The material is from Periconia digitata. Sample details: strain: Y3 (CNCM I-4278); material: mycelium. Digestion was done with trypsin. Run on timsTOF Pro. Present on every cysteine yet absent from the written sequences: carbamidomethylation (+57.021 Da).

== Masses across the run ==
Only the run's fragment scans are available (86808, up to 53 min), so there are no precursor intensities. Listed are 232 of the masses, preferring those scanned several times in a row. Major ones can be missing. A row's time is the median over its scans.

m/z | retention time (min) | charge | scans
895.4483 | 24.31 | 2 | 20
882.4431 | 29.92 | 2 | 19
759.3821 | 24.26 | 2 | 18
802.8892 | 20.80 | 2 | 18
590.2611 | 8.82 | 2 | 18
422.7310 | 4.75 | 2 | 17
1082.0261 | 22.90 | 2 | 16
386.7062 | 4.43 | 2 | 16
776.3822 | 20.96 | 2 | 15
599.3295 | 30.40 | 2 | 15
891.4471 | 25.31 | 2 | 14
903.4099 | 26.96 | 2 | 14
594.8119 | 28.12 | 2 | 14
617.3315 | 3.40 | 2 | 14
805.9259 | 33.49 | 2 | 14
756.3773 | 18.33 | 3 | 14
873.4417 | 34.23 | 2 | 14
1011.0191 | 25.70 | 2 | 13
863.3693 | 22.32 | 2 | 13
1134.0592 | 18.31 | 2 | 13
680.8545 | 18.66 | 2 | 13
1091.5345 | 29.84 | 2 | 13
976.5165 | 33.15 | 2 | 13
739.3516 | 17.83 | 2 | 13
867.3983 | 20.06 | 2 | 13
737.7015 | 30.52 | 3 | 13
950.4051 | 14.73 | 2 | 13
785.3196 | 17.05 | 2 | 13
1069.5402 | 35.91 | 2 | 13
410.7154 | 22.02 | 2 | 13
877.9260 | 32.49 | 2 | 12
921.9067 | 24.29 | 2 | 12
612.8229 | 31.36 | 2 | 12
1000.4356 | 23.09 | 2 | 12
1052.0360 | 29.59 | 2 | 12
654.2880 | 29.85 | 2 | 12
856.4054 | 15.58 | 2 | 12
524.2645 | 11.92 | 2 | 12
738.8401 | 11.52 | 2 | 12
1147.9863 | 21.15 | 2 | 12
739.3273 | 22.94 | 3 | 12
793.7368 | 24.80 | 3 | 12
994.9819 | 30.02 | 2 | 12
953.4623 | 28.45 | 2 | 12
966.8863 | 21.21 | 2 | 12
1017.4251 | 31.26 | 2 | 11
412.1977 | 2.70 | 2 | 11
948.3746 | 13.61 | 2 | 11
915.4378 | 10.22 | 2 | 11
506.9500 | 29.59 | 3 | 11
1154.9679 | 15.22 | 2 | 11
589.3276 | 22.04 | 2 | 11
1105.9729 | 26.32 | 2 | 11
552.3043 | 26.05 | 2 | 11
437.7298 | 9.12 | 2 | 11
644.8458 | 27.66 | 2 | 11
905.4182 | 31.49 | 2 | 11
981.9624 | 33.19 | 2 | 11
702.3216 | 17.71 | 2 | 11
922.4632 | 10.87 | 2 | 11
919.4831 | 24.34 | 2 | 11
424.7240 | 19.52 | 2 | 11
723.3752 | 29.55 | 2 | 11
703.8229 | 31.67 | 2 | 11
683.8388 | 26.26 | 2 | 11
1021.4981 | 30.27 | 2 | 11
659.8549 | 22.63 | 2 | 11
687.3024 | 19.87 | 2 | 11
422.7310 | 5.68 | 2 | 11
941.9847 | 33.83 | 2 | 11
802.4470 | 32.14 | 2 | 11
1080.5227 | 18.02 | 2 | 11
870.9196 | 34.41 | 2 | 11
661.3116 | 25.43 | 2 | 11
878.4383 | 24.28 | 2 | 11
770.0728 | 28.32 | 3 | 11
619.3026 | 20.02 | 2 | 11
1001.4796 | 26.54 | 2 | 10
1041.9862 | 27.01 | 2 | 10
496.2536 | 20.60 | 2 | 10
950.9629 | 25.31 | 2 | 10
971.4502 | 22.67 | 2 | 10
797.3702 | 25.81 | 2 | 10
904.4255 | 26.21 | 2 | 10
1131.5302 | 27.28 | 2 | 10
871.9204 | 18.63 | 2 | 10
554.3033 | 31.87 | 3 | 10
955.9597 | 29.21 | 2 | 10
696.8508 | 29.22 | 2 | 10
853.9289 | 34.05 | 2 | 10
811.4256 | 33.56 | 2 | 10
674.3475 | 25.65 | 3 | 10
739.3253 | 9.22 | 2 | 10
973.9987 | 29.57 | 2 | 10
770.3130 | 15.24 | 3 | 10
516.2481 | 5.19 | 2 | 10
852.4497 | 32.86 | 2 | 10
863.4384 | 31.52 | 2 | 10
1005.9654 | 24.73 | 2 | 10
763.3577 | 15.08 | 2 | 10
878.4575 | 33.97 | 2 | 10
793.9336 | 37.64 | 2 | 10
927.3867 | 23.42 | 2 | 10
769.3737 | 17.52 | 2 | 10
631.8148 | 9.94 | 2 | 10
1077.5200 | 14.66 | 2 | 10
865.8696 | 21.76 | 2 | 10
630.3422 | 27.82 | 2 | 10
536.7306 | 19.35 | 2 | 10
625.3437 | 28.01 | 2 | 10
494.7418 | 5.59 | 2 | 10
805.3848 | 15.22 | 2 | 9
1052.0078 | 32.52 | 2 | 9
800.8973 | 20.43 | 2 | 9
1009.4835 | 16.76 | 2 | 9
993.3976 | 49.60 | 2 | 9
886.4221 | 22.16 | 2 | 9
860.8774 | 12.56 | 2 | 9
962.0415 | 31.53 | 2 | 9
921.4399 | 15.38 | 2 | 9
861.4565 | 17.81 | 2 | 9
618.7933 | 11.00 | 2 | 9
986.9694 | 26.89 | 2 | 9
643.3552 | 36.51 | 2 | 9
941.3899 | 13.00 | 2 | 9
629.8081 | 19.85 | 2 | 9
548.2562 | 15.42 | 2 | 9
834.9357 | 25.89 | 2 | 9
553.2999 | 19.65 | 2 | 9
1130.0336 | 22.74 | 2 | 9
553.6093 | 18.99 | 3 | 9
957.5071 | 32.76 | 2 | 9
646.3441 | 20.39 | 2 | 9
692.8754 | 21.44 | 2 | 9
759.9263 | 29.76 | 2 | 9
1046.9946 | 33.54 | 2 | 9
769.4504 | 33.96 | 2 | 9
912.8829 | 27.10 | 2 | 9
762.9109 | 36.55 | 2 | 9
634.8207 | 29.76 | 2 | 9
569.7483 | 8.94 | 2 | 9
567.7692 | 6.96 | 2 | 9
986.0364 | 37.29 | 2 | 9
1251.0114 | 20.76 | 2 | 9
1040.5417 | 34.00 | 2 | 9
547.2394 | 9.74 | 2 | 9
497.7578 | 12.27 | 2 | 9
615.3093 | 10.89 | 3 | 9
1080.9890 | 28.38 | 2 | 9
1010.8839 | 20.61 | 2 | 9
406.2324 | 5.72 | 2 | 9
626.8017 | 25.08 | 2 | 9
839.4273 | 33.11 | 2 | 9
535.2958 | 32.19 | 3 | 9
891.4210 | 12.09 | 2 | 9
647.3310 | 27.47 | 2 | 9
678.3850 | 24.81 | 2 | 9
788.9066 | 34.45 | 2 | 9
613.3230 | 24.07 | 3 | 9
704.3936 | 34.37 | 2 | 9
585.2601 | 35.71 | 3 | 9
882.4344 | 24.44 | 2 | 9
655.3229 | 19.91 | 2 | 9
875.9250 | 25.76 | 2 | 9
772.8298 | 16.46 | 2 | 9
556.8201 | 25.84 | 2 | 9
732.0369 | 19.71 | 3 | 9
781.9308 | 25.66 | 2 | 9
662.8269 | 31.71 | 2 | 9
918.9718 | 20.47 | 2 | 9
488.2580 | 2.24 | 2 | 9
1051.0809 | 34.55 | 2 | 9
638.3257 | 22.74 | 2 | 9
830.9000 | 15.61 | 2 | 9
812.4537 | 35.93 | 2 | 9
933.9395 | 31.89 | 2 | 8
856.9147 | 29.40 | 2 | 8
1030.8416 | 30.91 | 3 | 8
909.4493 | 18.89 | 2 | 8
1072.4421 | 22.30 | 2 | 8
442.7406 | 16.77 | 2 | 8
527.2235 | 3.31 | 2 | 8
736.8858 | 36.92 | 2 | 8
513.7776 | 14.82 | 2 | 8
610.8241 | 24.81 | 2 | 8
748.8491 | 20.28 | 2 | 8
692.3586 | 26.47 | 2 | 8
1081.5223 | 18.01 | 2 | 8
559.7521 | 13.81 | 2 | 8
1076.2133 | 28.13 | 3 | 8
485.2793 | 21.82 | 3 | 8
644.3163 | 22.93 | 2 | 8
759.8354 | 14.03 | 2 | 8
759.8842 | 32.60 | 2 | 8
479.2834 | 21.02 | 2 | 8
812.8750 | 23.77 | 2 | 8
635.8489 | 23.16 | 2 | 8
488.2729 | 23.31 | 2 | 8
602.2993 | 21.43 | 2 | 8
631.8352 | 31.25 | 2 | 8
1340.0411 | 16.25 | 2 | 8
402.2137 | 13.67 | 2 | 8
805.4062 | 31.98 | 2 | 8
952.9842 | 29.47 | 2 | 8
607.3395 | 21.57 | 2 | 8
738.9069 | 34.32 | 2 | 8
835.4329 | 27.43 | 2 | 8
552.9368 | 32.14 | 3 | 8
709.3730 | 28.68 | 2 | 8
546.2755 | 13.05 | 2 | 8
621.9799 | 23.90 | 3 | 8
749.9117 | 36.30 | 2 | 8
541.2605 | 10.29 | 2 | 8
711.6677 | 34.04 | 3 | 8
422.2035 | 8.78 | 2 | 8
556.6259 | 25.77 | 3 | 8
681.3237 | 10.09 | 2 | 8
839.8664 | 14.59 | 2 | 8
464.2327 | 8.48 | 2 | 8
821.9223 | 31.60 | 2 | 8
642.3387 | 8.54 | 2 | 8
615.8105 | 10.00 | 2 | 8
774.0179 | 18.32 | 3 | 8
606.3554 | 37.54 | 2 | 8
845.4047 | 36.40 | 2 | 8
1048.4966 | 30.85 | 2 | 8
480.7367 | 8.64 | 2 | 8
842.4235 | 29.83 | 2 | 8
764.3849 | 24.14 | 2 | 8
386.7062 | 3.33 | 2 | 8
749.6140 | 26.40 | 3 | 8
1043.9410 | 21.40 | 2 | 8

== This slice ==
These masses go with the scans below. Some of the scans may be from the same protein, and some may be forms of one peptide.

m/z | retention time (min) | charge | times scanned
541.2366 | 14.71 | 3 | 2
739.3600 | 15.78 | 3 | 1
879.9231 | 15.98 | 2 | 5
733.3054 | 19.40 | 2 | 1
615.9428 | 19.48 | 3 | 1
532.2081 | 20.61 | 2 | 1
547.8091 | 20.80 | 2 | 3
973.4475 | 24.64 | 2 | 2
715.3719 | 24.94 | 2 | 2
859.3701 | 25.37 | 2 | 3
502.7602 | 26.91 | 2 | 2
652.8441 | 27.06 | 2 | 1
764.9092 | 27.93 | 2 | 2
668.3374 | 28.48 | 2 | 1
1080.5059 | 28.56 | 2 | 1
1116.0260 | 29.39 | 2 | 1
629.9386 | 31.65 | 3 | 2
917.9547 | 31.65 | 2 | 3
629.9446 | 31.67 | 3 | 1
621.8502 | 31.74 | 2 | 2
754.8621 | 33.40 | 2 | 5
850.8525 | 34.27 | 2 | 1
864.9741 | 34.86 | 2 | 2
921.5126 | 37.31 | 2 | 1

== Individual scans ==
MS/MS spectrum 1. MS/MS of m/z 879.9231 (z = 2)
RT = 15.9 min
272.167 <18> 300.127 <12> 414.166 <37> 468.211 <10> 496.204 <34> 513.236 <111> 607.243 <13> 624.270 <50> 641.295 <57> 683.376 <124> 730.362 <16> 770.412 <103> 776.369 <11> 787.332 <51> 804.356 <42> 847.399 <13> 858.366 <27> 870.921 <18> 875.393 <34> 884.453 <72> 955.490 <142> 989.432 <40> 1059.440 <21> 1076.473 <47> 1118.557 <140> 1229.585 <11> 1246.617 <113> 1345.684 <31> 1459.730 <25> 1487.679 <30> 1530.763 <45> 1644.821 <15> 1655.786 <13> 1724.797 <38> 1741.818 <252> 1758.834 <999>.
Proposed sequence: NNANVQYANSPSNIPR
Reliability: 0.99
Not ruled out: none
Peaks accounted for: 1758.834 is prec, 955.490 is y9, 1118.557 is y10, 683.376 is y6, 1246.617 is y11, 513.236 is b5, 770.412 is y7, 884.453 is y8, 641.295 is b6, 787.332 is b7-NH3, 624.270 is b6-NH3, 1076.473 is b10, 1530.763 is y14, 804.356 is b7, 989.432 is b9, 414.166 is b4, 875.393 is b8, 496.204 is b5-NH3, 1345.684 is y12, 1487.679 is b14, 858.366 is b8-NH3, 1459.730 is y13, 1059.440 is b10-NH3, 272.167 is y2, 870.921 is prec-H2O 2+, 730.362 is y13 2+, 1644.821 is y15, 847.399 is a8, 300.127 is b3, 776.369 is a7, 1229.585 is y11-NH3

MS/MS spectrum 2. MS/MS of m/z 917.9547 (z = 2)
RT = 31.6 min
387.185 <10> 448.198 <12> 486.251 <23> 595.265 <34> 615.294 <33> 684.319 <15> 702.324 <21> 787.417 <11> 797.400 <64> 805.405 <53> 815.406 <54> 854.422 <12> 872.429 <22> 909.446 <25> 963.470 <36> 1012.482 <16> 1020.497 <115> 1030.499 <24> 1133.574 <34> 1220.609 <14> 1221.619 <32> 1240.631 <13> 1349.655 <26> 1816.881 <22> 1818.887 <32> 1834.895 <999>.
Proposed sequence: LGSEVESIGGTPIFEDGK
Reliability: 0.99
Not ruled out: none
Peaks accounted for: 1834.895 is prec, 1020.497 is y10, 797.400 is b8-H2O, 815.406 is b8, 805.405 is y7, 963.470 is y9, 1133.574 is y11, 595.265 is y5, 615.294 is b6, 1349.655 is y13, 909.446 is prec-NH3 2+, 1030.499 is b11, 486.251 is b5, 872.429 is b9, 702.324 is b7, 1012.482 is b11-H2O, 684.319 is b7-H2O, 1220.609 is y12, 1240.631 is b13, 854.422 is b9-H2O, 448.198 is y4, 787.417 is a8, 387.185 is b4

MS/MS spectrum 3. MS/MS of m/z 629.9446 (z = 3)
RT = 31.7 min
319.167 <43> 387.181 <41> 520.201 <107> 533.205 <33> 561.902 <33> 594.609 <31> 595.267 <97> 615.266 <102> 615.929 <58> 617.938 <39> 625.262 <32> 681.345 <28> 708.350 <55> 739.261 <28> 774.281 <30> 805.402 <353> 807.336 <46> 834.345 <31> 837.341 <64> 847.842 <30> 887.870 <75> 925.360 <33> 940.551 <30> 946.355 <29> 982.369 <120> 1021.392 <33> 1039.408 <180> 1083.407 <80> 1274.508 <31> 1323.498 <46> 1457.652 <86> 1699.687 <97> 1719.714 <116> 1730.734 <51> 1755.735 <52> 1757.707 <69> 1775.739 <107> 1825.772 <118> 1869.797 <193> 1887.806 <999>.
Proposed sequence: LGSEVESIGGTPIFEDGK, carrying an iron(III) ion in place of three protons (+52.911 Da) at an undetermined site
Reliability: 0.40
Not ruled out: none of these, 0.60
Peaks accounted for: 1887.806 is prec, 805.402 is y7, 982.369 is b10, 1699.687 is y16-H2O, 595.267 is y5, 1083.407 is b11, 887.870 is y17 2+, 1757.707 is y17-NH3, 708.350 is y6, 807.336 is y15-NH3 2+, 319.167 is y3, 387.181 is b4, 925.360 is b9

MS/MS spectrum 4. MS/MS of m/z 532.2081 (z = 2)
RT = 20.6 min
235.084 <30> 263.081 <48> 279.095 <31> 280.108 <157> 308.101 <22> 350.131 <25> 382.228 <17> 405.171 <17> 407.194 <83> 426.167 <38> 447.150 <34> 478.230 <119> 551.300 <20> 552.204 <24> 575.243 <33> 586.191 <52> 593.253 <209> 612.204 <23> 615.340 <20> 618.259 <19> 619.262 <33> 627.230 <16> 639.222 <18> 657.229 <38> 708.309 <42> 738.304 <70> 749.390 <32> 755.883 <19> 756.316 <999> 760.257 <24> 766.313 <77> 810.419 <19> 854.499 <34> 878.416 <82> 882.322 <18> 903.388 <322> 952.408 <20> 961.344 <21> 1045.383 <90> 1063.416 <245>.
Proposed sequence: CFYDAMEK
Reliability: 0.99
Not ruled out: none
Peaks accounted for: 756.316 is y6, 903.388 is y7, 1063.416 is prec, 593.253 is y5, 280.108 is a2, 478.230 is y4, 407.194 is y3, 738.304 is y6-H2O, 586.191 is b4, 657.229 is b5, 447.150 is int(DAME), 575.243 is y5-H2O, 279.095 is int(YD), 350.131 is int(YDA), 308.101 is b2, 639.222 is b5-H2O

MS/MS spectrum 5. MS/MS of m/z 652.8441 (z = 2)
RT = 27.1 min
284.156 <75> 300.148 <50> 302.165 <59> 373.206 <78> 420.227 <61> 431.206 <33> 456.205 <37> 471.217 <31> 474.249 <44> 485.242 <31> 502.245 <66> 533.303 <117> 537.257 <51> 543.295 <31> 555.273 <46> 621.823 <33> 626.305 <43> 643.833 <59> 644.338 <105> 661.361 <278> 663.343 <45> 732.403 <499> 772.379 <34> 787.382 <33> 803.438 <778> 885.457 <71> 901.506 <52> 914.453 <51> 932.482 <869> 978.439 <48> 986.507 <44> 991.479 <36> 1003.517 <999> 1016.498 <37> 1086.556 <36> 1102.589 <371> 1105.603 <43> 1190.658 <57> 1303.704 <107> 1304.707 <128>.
Proposed sequence: TTVAEAAQLMAAK
Reliability: 0.99
Not ruled out: none
Peaks accounted for: 1003.517 is y10, 932.482 is y9, 803.438 is y8, 732.403 is y7, 1102.589 is y11, 661.361 is y6, 533.303 is y5, 644.338 is prec-NH3 2+, 373.206 is b4, 284.156 is b3-H2O, 885.457 is b9, 502.245 is b5, 420.227 is y4, 302.165 is b3, 643.833 is prec-H2O 2+, 914.453 is y9-H2O, 555.273 is b6-H2O, 986.507 is y10-NH3, 474.249 is a5, 626.305 is b7-H2O, 1016.498 is b10, 772.379 is b8

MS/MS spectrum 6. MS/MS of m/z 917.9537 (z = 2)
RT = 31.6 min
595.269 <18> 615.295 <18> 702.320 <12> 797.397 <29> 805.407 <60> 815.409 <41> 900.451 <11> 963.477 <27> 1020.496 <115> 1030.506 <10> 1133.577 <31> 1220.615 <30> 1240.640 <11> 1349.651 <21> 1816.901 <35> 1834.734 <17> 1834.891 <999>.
Same precursor as scan 2 and at about the same time. Recurring here: scan 2's b13, y5, y7, y9, y10, y11, y12 and y13.
Proposed sequence: LGSEVESIGGTPIFEDGK
Reliability: 0.90
Not ruled out: none
Peaks accounted for: 1834.891 is prec, 1020.496 is y10, 805.407 is y7, 815.409 is b8, 1133.577 is y11, 1220.615 is y12, 797.397 is b8-H2O, 963.477 is y9, 1349.651 is y13, 595.269 is y5, 615.295 is b6, 702.320 is b7, 1240.640 is b13, 1030.506 is b11

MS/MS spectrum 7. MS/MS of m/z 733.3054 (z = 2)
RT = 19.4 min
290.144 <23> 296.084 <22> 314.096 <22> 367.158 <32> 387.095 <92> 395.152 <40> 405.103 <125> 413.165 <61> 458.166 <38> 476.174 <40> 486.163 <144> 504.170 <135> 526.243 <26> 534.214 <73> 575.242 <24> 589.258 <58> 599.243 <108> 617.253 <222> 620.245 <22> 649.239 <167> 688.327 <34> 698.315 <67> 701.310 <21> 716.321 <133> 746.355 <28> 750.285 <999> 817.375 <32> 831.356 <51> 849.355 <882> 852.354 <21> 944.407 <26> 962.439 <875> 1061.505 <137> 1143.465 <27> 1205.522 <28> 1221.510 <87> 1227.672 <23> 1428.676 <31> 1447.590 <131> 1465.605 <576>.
Proposed sequence: EDCVLVTDEDDR
Reliability: 0.99
Not ruled out: none
Peaks accounted for: 750.285 is y6, 849.355 is y7, 962.439 is y8, 1465.605 is prec, 617.253 is b5, 649.239 is y5, 486.163 is b4-H2O, 1061.505 is y9, 504.170 is b4, 716.321 is b6, 405.103 is b3, 599.243 is b5-H2O, 387.095 is b3-H2O, 534.214 is y4, 698.315 is b6-H2O, 589.258 is a5, 831.356 is y7-H2O, 688.327 is a6, 817.375 is b7, 290.144 is y2

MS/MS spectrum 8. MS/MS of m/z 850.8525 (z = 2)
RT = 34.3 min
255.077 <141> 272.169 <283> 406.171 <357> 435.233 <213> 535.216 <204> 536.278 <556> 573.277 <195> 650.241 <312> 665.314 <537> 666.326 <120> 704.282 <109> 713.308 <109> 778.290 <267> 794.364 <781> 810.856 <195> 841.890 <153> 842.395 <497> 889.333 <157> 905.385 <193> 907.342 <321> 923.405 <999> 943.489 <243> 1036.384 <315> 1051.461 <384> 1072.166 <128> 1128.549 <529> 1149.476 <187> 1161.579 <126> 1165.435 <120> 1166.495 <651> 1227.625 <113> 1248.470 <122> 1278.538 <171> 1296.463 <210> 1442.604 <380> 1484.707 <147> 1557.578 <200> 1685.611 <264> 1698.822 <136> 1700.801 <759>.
Proposed sequence: [-17.0265]-QFFEDQEEETYPR
Reliability: 0.99
Not ruled out: none
Peaks accounted for: 923.405 is y7, 794.364 is y6, 1166.495 is y9, 536.278 is y4, 665.314 is y5, 1051.461 is y8, 1442.604 is y11, 406.171 is b3, 907.342 is b7, 1036.384 is b8, 650.241 is b5, 272.169 is y2, 778.290 is b6, 435.233 is y3, 535.216 is b4, 905.385 is y7-H2O, 1149.476 is y9-NH3, 889.333 is b7-H2O, 1248.470 is b10-H2O, 1165.435 is b9

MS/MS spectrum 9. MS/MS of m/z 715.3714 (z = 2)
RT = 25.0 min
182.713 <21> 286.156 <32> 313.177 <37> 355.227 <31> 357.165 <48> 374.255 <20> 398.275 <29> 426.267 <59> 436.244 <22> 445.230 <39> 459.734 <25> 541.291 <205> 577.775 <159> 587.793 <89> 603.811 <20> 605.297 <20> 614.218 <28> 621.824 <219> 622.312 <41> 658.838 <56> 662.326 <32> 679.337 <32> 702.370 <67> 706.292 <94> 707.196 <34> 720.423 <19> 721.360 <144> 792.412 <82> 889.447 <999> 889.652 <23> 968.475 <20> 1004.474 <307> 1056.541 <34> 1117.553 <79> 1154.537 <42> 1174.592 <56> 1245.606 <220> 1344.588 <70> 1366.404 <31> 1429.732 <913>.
Proposed sequence: IAAGLDPATCSVVR
Reliability: 0.99
Not ruled out: none
Peaks accounted for: 889.447 is y8, 1429.732 is prec, 1004.474 is y9, 1245.606 is y12, 541.291 is b6, 721.360 is y6, 587.793 is y11 2+, 792.412 is y7, 1117.553 is y10, 426.267 is b5, 658.838 is y13 2+, 1174.592 is y11, 445.230 is y8 2+, 398.275 is a5

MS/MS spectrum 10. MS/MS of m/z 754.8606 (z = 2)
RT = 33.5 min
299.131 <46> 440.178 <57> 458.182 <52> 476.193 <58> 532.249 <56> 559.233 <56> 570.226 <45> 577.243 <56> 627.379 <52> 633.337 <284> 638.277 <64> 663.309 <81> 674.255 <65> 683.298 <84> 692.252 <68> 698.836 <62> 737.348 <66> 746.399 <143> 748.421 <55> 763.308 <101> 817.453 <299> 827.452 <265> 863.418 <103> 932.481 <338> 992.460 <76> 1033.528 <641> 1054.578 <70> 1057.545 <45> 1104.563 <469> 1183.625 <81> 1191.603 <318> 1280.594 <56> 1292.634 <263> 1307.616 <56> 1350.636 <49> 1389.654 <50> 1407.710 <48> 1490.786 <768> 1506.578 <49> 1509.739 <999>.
Proposed sequence: TDTSATDALDLMVR
Reliability: 0.99
Not ruled out: none
Peaks accounted for: 1033.528 is y9, 1104.563 is y10, 932.481 is y8, 1191.603 is y11, 817.453 is y7, 633.337 is y5, 1292.634 is y12, 763.308 is b8, 674.255 is b7-H2O, 476.193 is b5, 577.243 is b6, 559.233 is b6-H2O, 458.182 is b5-H2O, 1389.654 is y13-H2O
Apparently also in the isolation window: YYENLAEELPLR, charge 2, m/z 755.38; its peaks: 627.379 is y5, 683.298 is b5, 827.452 is y7, 1054.578 is y9, 1183.625 is y10

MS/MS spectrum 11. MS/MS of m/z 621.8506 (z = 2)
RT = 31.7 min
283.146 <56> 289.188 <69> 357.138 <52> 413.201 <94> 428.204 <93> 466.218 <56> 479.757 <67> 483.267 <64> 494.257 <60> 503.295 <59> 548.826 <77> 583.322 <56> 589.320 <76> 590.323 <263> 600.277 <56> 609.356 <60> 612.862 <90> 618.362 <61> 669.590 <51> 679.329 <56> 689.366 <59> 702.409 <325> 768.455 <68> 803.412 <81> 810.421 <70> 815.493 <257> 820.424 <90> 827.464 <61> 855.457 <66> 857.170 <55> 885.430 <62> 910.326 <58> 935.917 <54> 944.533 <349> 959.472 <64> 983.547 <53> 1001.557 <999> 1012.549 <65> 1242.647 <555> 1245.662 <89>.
Proposed sequence: AGIGELISNVAAK
Reliability: 0.99
Not ruled out: none
Peaks accounted for: 1001.557 is y10, 944.533 is y9, 702.409 is y7, 815.493 is y8, 589.320 is y6, 289.188 is y3, 855.457 is b9, 983.547 is y10-H2O

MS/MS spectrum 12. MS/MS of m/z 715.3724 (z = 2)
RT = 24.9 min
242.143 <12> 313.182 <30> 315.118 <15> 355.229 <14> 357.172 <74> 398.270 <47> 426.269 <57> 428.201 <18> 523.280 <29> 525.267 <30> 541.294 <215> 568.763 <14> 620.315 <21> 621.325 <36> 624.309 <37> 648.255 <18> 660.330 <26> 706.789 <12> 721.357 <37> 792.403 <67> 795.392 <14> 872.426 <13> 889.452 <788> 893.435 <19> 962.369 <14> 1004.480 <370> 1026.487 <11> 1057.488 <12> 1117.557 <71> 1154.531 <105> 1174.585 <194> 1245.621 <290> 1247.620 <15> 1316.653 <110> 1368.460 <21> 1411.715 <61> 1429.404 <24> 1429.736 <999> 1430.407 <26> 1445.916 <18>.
Same precursor as scan 9 and at about the same time. The peaks in common include scan 9's b6, y6, y7, y8, y9, y10, y11 and y12.
Proposed sequence: IAAGLDPATCSVVR
Reliability: 0.99
Not ruled out: none
Peaks accounted for: 1429.736 is prec, 889.452 is y8, 1004.480 is y9, 1245.621 is y12, 541.294 is b6, 1174.585 is y11, 1316.653 is y13, 357.172 is int(AGLD), 1117.557 is y10, 792.403 is y7, 426.269 is b5, 721.357 is y6, 313.182 is b4, 523.280 is b6-H2O, 620.315 is y5, 872.426 is y8-NH3, 1057.488 is b11

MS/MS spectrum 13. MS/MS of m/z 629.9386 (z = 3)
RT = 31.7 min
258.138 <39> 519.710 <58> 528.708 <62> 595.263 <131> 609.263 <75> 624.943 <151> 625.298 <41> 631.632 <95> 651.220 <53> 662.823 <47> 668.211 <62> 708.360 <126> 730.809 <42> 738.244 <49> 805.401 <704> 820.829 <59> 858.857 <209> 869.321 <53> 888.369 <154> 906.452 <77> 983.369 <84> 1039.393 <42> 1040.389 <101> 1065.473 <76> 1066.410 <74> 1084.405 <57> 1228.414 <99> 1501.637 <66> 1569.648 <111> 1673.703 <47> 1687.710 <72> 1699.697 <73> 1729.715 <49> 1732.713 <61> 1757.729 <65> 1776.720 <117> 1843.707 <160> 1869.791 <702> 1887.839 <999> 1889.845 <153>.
Proposed sequence: LGSEVESIGGTPIFEDGK and an iron(III) ion in place of three protons (+52.911 Da), position not fixed by the fragments
Reliability: 0.40
Not ruled out: none of these, 0.60
Peaks accounted for: 805.401 is y7, 595.263 is y5, 708.360 is y6, 1569.648 is b15, 906.452 is y8, 1699.697 is y16-H2O, 1501.637 is y14, 1757.729 is y17-NH3, 668.211 is b6

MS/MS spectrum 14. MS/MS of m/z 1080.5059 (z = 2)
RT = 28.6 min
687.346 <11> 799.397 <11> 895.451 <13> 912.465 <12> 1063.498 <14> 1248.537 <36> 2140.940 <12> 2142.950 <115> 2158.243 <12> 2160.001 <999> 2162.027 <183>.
Proposed sequence: TLDQINNISTGDSEGPAWNK
Reliability: 0.60
Not ruled out: none of these, 0.40
Peaks accounted for: 1248.537 is y12, 895.451 is b8-NH3, 912.465 is b8, 799.397 is b7

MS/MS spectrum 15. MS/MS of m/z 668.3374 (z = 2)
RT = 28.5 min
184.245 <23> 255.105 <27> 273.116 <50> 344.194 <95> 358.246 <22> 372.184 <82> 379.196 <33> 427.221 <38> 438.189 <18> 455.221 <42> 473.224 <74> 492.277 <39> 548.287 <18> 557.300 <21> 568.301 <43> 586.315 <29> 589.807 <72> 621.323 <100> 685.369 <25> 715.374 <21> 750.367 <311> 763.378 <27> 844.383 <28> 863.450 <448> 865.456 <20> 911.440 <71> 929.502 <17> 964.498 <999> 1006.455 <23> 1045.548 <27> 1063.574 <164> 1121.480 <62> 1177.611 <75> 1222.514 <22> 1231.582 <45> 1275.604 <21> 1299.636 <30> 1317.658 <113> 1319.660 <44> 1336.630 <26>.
Proposed sequence: ASNVTIEEIMTK
Reliability: 0.99
Not ruled out: none
Peaks accounted for: 964.498 is y8, 863.450 is y7, 750.367 is y6, 1063.574 is y9, 621.323 is y5, 372.184 is b4, 1177.611 is y10, 473.224 is b5, 273.116 is b3, 568.301 is b6-H2O, 455.221 is b5-H2O, 492.277 is y4, 379.196 is y3, 586.315 is b6, 844.383 is b8, 1045.548 is y9-H2O, 255.105 is b3-H2O, 715.374 is b7

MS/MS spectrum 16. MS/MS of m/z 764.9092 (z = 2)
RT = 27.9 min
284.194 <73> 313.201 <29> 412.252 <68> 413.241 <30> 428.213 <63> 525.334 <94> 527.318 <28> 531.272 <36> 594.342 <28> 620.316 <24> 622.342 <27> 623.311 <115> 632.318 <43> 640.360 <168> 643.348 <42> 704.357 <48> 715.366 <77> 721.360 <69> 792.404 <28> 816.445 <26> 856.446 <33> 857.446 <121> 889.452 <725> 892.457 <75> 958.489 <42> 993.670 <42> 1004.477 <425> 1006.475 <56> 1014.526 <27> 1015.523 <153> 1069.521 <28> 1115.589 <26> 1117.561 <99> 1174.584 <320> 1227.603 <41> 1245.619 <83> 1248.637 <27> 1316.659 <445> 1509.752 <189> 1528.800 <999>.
Compared with scan 12, the neutral mass is about 99.07 Da heavier. The peaks in common include scan 12's y6, y7, y8, y9, y10, y11, y12 and y13. Moved by the same mass: that scan's b4 to 412.252 (b5 here), b5 to 525.334 (b6 here), b6 to 640.360 (b7 here).
Proposed sequence: VIAAGLDPATCSVVR
Reliability: 0.99
Not ruled out: none
Peaks accounted for: 1528.800 is prec, 889.452 is y8, 1316.659 is y13, 1004.477 is y9, 1174.584 is y11, 640.360 is b7, 623.311 is y12 2+, 1117.561 is y10, 525.334 is b6, 1245.619 is y12, 715.366 is y14 2+, 284.194 is b3, 721.360 is y6, 412.252 is b5, 1227.603 is y12-H2O, 792.404 is y7, 1069.521 is b11, 622.342 is b7-H2O, 620.316 is y5

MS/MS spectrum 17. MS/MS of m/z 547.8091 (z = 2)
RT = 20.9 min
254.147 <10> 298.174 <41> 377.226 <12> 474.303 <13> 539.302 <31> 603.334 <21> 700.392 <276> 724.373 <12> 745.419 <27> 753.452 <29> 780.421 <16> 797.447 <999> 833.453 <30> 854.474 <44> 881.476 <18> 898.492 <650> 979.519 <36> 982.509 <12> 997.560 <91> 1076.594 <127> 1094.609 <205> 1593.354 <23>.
Proposed sequence: PVTPPESVLR
Reliability: 0.99
Not ruled out: none
Peaks accounted for: 797.447 is y7, 898.492 is y8, 700.392 is y6, 1094.609 is prec, 997.560 is y9, 298.174 is b3, 539.302 is prec-NH3 2+, 780.421 is y7-NH3, 474.303 is y4

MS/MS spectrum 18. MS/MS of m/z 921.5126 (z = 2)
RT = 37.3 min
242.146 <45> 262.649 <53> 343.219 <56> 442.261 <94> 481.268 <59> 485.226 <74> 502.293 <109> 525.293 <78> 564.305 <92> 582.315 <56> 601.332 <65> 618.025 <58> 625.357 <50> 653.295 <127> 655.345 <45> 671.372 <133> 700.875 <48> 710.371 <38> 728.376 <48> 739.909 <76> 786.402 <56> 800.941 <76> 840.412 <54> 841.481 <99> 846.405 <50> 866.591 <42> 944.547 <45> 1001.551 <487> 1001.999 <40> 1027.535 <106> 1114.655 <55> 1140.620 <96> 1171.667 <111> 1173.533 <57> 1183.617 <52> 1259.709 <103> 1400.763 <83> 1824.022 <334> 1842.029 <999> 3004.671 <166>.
Proposed sequence: LQVTASAGIGELISNVAAK
Reliability: 0.99
Not ruled out: none
Peaks accounted for: 1842.029 is prec, 1001.551 is y10, 671.372 is b7, 1171.667 is y12, 502.293 is y5, 1027.535 is b11, 841.481 is b9, 1140.620 is b12, 442.261 is b4, 1400.763 is y15, 800.941 is y17 2+, 582.315 is b6-H2O, 1114.655 is y11, 728.376 is b8, 700.875 is y15 2+, 944.547 is y9, 242.146 is b2, 710.371 is b8-H2O

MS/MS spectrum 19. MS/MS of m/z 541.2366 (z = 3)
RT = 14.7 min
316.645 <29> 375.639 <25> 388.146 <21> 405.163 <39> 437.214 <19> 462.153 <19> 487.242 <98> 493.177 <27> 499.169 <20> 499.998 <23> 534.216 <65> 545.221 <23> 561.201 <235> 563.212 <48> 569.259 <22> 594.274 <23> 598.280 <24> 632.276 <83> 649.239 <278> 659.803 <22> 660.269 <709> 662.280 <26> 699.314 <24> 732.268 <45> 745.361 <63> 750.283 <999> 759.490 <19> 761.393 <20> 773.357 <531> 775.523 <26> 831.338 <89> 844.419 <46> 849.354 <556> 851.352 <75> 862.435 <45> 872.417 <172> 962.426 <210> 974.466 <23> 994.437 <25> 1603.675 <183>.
Compared with scan 7, the neutral mass is about 156.09 Da heavier. Shared peaks include scan 7's y4, y5, y6, y7 and y8. Moved by the same mass: scan 7's b3 to 561.201 (b4 here), b4 to 660.269 (b5 here), b5 to 773.357 (b6 here), b6 to 872.417 (b7 here).
Proposed sequence: REDCVLVTDEDDR
Reliability: 0.99
Not ruled out: none
Peaks accounted for: 750.283 is y6, 660.269 is b5, 849.354 is y7, 773.357 is b6, 649.239 is y5, 561.201 is b4, 962.426 is y8, 872.417 is b7, 487.242 is b8 2+, 831.338 is y7-H2O, 632.276 is a5, 534.216 is y4, 745.361 is a6, 732.268 is y6-H2O, 405.163 is y3, 375.639 is y6 2+, 388.146 is y3-NH3

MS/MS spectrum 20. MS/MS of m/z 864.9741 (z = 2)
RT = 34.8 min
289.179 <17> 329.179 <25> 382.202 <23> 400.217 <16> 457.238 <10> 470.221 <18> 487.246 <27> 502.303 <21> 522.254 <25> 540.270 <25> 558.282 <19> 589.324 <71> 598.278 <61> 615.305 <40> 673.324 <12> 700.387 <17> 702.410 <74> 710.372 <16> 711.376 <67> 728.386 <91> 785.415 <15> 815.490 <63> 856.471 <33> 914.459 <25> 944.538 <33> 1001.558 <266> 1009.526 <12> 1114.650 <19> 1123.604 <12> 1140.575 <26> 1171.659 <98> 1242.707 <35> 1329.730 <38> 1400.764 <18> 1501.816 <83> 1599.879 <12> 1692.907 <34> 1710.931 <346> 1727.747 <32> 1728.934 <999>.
Compared with scan 18, the neutral mass is about 113.08 Da lighter. The peaks in common include scan 18's y5, y9, y10, y11, y12 and y15. Moved by the same mass: that scan's b4 to 329.179 (b3 here), b7 to 558.282 (b6 here), b8 to 615.305 (b7 here), b11 to 914.459 (b10 here).
Proposed sequence: QVTASAGIGELISNVAAK
Reliability: 0.99
Not ruled out: none
Peaks accounted for: 1728.934 is prec, 1001.558 is y10, 1171.659 is y12, 728.386 is b8, 1501.816 is y16, 702.410 is y7, 589.324 is y6, 711.376 is b8-NH3, 815.490 is y8, 598.278 is b7-NH3, 615.305 is b7, 1329.730 is y14, 1242.707 is y13, 944.538 is y9, 856.471 is prec-NH3 2+, 487.246 is b5, 540.270 is b6-H2O, 914.459 is b10, 329.179 is b3, 382.202 is b4-H2O, 502.303 is y5, 558.282 is b6, 1114.650 is y11, 1400.764 is y15, 470.221 is b5-NH3, 710.372 is b8-H2O, 400.217 is b4, 785.415 is b9, 1123.604 is b12-NH3, 1009.526 is b11-H2O

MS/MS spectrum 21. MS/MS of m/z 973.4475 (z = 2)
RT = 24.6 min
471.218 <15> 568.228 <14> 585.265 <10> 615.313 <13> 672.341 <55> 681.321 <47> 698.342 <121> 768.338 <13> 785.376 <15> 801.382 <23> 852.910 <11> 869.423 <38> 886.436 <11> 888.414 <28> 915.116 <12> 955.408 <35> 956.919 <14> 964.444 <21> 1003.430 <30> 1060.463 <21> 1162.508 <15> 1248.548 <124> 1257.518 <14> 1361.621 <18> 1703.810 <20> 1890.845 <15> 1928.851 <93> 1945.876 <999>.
Proposed sequence: DQINNISTGDSEGPAWNK
Reliability: 0.99
Not ruled out: none
Peaks accounted for: 1945.876 is prec, 1248.548 is y12, 698.342 is b6, 672.341 is y6, 681.321 is y13 2+, 1003.430 is y9, 888.414 is y8, 801.382 is y7, 964.444 is prec-H2O 2+, 1060.463 is y10, 1361.621 is y13, 471.218 is b4, 785.376 is b7, 568.228 is b5-NH3, 1257.518 is b12-NH3, 615.313 is y5, 768.338 is b7-NH3, 886.436 is b8, 585.265 is b5

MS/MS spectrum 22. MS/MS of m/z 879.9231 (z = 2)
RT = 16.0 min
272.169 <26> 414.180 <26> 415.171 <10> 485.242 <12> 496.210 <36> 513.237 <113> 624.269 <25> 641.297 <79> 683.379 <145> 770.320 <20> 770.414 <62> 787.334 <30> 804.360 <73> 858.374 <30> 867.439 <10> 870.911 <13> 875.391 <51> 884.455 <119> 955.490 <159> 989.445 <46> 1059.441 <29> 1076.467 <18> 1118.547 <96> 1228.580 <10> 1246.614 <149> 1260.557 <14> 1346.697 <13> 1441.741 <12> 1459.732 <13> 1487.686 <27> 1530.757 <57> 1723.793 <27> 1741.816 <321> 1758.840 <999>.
The same precursor as scan 1 and at about the same time. Recurring here: scan 1's y6, y7, y8, y9, y10, y11, y13 and y14.
Proposed sequence: NNANVQYANSPSNIPR
Reliability: 0.99
Not ruled out: none
Peaks accounted for: 1758.840 is prec, 955.490 is y9, 1246.614 is y11, 683.379 is y6, 884.455 is y8, 513.237 is b5, 1118.547 is y10, 641.297 is b6, 804.360 is b7, 770.414 is y7, 1530.757 is y14, 875.391 is b8, 989.445 is b9, 496.210 is b5-NH3, 787.334 is b7-NH3, 858.374 is b8-NH3, 1059.441 is b10-NH3, 1487.686 is b14, 272.169 is y2, 414.180 is b4, 624.269 is b6-NH3, 1076.467 is b10, 1260.557 is b12, 1459.732 is y13, 870.911 is prec-H2O 2+, 485.242 is a5, 867.439 is y8-NH3

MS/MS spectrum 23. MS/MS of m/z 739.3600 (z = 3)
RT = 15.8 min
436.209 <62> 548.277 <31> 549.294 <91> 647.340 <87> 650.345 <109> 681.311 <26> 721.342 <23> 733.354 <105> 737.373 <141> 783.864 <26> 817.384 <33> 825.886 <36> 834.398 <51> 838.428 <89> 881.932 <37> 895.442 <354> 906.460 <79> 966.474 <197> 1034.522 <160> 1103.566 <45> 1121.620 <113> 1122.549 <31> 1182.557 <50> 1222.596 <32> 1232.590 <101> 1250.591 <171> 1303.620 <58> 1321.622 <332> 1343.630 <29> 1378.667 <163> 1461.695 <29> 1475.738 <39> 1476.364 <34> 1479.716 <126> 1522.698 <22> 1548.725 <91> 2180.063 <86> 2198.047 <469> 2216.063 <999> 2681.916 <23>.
Proposed sequence: PALEHVSTAQSEAGTSTLSSSR
Reliability: 0.99
Not ruled out: none
Peaks accounted for: 2216.063 is prec, 895.442 is y9, 1321.622 is b13, 966.474 is y10, 1250.591 is b12, 1378.667 is b14, 1034.522 is b10, 737.373 is y7, 1479.716 is b15, 650.345 is y6, 733.354 is prec-H2O 3+, 1232.590 is b12-H2O, 549.294 is y5, 1548.725 is b16-H2O, 838.428 is y8, 647.340 is b6, 906.460 is b9, 436.209 is y4, 1303.620 is b13-H2O, 834.398 is b17 2+, 1182.557 is y12, 1103.566 is b11-H2O, 881.932 is b18-H2O 2+, 825.886 is b17-NH3 2+, 1222.596 is a12, 548.277 is b5, 1461.695 is b15-H2O, 783.864 is b16 2+, 681.311 is b14-NH3 2+

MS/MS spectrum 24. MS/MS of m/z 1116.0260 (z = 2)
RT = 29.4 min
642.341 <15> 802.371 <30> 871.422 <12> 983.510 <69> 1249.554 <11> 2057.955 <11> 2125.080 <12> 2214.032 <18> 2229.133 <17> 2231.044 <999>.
Proposed sequence: ATLDQINNISTGDSEGPAWNK
Reliability: 0.60
Not ruled out: none of these, 0.40
Peaks accounted for: 2231.044 is prec, 983.510 is b9, 642.341 is b6

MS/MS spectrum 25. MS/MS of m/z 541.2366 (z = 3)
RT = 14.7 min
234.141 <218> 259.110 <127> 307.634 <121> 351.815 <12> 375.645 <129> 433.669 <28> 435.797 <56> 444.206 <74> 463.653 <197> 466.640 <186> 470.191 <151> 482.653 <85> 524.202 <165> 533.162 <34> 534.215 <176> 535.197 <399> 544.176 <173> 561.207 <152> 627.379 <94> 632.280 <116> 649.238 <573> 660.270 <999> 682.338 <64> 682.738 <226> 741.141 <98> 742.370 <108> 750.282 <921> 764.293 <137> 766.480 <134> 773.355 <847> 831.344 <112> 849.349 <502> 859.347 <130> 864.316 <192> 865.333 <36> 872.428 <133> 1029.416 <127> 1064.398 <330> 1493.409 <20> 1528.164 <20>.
The same precursor as scan 19 and at about the same time. The peaks in common include that scan's b5, b6, b7, y4, y5, y6, y6 2+ and y7.
Proposed sequence: REDCVLVTDEDDR
Reliability: 0.99
Not ruled out: none
Peaks accounted for: 660.270 is b5, 750.282 is y6, 773.355 is b6, 649.238 is y5, 849.349 is y7, 534.215 is y4, 544.176 is b4-NH3, 561.207 is b4, 872.428 is b7, 375.645 is y6 2+, 632.280 is a5, 831.344 is y7-H2O

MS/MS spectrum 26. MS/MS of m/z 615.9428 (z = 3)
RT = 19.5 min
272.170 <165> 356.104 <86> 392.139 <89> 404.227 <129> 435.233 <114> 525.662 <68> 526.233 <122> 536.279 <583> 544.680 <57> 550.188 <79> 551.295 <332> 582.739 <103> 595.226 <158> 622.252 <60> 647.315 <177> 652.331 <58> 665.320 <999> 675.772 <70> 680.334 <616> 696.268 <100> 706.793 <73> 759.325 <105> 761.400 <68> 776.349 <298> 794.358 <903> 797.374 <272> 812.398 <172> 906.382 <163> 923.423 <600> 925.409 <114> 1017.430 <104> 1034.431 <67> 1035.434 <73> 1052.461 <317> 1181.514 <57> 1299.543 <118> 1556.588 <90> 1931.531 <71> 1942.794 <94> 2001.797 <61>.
Compared with scan 8, this peptide measures about 145.12 Da heavier. Recurring here: scan 8's y2, y3, y4, y5 and y6. Moved by the same mass: that scan's b3 to 551.295 (b4 here), b4 to 680.334 (b5 here), b6 to 923.423 (b7 here), b7 to 1052.461 (b8 here), b8 to 1181.514 (b9 here).
Proposed sequence: KQFFEDQEEETYPR
Reliability: 0.99
Not ruled out: none
Peaks accounted for: 665.320 is y5, 794.358 is y6, 680.334 is b5, 923.423 is b7, 536.279 is y4, 551.295 is b4, 1052.461 is b8, 776.349 is y6-H2O, 647.315 is y5-H2O, 272.170 is y2, 906.382 is b7-NH3, 404.227 is b3, 526.233 is y8 2+, 435.233 is y3, 582.739 is b9-NH3 2+, 1035.434 is b8-NH3, 1034.431 is y8-NH3, 1181.514 is b9

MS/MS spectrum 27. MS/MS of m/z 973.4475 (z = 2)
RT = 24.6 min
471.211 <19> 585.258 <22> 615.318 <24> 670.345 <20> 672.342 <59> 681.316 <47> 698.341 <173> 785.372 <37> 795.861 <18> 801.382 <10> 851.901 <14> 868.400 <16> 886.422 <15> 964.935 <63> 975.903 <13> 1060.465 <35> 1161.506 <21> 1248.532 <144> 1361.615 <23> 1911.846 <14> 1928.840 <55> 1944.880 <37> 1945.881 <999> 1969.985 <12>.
Same precursor as scan 21 and at about the same time. Recurring here: that scan's b8, y5, y6, y7, y10, y12, y13 and y13 2+.
Proposed sequence: DQINNISTGDSEGPAWNK
Reliability: 0.99
Not ruled out: none
Peaks accounted for: 1945.881 is prec, 698.341 is b6, 1248.532 is y12, 964.935 is prec-NH3 2+, 672.342 is y6, 681.316 is y13 2+, 785.372 is b7, 1060.465 is y10, 615.318 is y5, 1361.615 is y13, 585.258 is b5, 1161.506 is y11, 670.345 is a6, 471.211 is b4, 868.400 is b8-H2O, 886.422 is b8, 851.901 is y16 2+, 801.382 is y7

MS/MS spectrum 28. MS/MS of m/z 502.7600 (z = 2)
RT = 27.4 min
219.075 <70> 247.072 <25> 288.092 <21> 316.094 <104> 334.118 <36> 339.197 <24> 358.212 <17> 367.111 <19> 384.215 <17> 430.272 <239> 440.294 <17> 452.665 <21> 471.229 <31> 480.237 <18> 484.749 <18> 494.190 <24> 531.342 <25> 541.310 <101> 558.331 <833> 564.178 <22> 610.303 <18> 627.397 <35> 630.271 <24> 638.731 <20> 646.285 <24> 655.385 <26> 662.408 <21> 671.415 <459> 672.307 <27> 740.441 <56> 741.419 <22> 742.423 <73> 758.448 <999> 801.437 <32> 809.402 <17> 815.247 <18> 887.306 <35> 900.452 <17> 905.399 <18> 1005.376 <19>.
Proposed sequence: DMSIQAALR
Reliability: 0.99
Not ruled out: none
Peaks accounted for: 758.448 is y7, 558.331 is y5, 671.415 is y6, 430.272 is y4, 316.094 is b3-H2O, 541.310 is y5-NH3, 219.075 is a2, 740.441 is y7-H2O, 247.072 is b2, 646.285 is b6, 741.419 is y7-NH3

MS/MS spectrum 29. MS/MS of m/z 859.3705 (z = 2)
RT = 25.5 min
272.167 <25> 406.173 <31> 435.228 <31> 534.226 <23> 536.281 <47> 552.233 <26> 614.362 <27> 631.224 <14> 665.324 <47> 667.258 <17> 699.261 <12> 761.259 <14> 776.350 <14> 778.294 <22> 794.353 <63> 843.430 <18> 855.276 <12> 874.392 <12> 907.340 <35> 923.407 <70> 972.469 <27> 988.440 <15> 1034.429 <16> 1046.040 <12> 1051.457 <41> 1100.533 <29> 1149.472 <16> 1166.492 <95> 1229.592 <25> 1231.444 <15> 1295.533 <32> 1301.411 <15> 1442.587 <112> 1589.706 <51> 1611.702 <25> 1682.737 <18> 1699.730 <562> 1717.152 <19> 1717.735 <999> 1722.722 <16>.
Against scan 8, the neutral mass is about 17.04 Da heavier. The peaks in common include scan 8's y3, y4, y5, y6, y7, y8, y9 and y11.
Proposed sequence: QFFEDQEEETYPR
Reliability: 0.99
Not ruled out: none
Peaks accounted for: 1717.735 is prec, 1442.587 is y11, 1166.492 is y9, 923.407 is y7, 794.353 is y6, 1589.706 is y12, 536.281 is y4, 665.324 is y5, 1051.457 is y8, 907.340 is b7-NH3, 1295.533 is y10, 406.173 is b3-NH3, 435.228 is y3, 272.167 is y2, 534.226 is b4-H2O, 778.294 is b6-NH3, 1149.472 is y9-NH3, 1034.429 is y8-NH3, 776.350 is y6-H2O
Apparently also in the isolation window: TCLLEQENDPTQLR, charge 2, m/z 858.91; its peaks: 614.362 is y5, 843.430 is y7, 874.392 is b7, 972.469 is y8, 988.440 is b8, 1100.533 is y9

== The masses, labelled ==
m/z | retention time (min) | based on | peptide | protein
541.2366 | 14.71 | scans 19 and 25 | REDCVLVTDEDDR | CBS-domain-containing protein (A0A9W4XUU2)
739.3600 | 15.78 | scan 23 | PALEHVSTAQSEAGTSTLSSSR | CBS-domain-containing protein (A0A9W4XUU2)
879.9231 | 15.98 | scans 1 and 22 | NNANVQYANSPSNIPR | CBS-domain-containing protein (A0A9W4XUU2)
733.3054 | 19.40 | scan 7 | EDCVLVTDEDDR | CBS-domain-containing protein (A0A9W4XUU2)
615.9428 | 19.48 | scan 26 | KQFFEDQEEETYPR | CBS-domain-containing protein (A0A9W4XUU2)
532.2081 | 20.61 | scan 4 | CFYDAMEK | CBS-domain-containing protein (A0A9W4XUU2)
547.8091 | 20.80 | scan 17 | PVTPPESVLR | CBS-domain-containing protein (A0A9W4XUU2)
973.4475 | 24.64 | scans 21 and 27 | DQINNISTGDSEGPAWNK | CBS-domain-containing protein (A0A9W4XUU2)
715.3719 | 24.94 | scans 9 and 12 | IAAGLDPATCSVVR | CBS-domain-containing protein (A0A9W4XUU2)
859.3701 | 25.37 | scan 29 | QFFEDQEEETYPR | CBS-domain-containing protein (A0A9W4XUU2)
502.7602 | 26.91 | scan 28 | DMSIQAALR | CBS-domain-containing protein (A0A9W4XUU2)
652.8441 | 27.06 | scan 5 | TTVAEAAQLMAAK | CBS-domain-containing protein (A0A9W4XUU2)
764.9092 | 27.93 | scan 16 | VIAAGLDPATCSVVR | CBS-domain-containing protein (A0A9W4XUU2)
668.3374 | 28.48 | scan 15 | ASNVTIEEIMTK | CBS-domain-containing protein (A0A9W4XUU2)
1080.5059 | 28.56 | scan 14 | TLDQINNISTGDSEGPAWNK (uncertain) | CBS-domain-containing protein (A0A9W4XUU2), if the peptide is right
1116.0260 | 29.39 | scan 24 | ATLDQINNISTGDSEGPAWNK (uncertain) | CBS-domain-containing protein (A0A9W4XUU2), if the peptide is right
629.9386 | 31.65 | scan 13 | LGSEVESIGGTPIFEDGK and an iron(III) ion in place of three protons (+52.911 Da), position not fixed by the fragments (only a guess) | CBS-domain-containing protein (A0A9W4XUU2), if the peptide is right
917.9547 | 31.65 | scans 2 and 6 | LGSEVESIGGTPIFEDGK | CBS-domain-containing protein (A0A9W4XUU2)
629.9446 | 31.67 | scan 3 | LGSEVESIGGTPIFEDGK plus an iron(III) ion in place of three protons (+52.911 Da), site not determined (only a guess) | CBS-domain-containing protein (A0A9W4XUU2), if the peptide is right
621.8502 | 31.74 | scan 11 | AGIGELISNVAAK | CBS-domain-containing protein (A0A9W4XUU2)
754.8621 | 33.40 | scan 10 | TDTSATDALDLMVR | CBS-domain-containing protein (A0A9W4XUU2)
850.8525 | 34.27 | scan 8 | [-17.0265]-QFFEDQEEETYPR | CBS-domain-containing protein (A0A9W4XUU2)
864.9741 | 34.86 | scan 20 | QVTASAGIGELISNVAAK | CBS-domain-containing protein (A0A9W4XUU2)
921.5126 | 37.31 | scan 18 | LQVTASAGIGELISNVAAK | CBS-domain-containing protein (A0A9W4XUU2)

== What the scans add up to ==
- Scans 1, 2, 4, 5, 6, 7, 8, 9, 10, 11, 12, 15, 16, 17, 18, 19, 20, 21, 22, 23, 25, 26, 27, 28 and 29: 19 peptides of CBS-domain-containing protein (PDIGIT_LOCUS11609, A0A9W4XUU2). These scans cover residues 15-52, 106-131, 152-163, 170-183, 207-214, 314-328, 340-348, 382-399, 488-524, 590-599 and 602-615 of its 660 residues. Scans 3, 13, 14 and 24 may belong here too.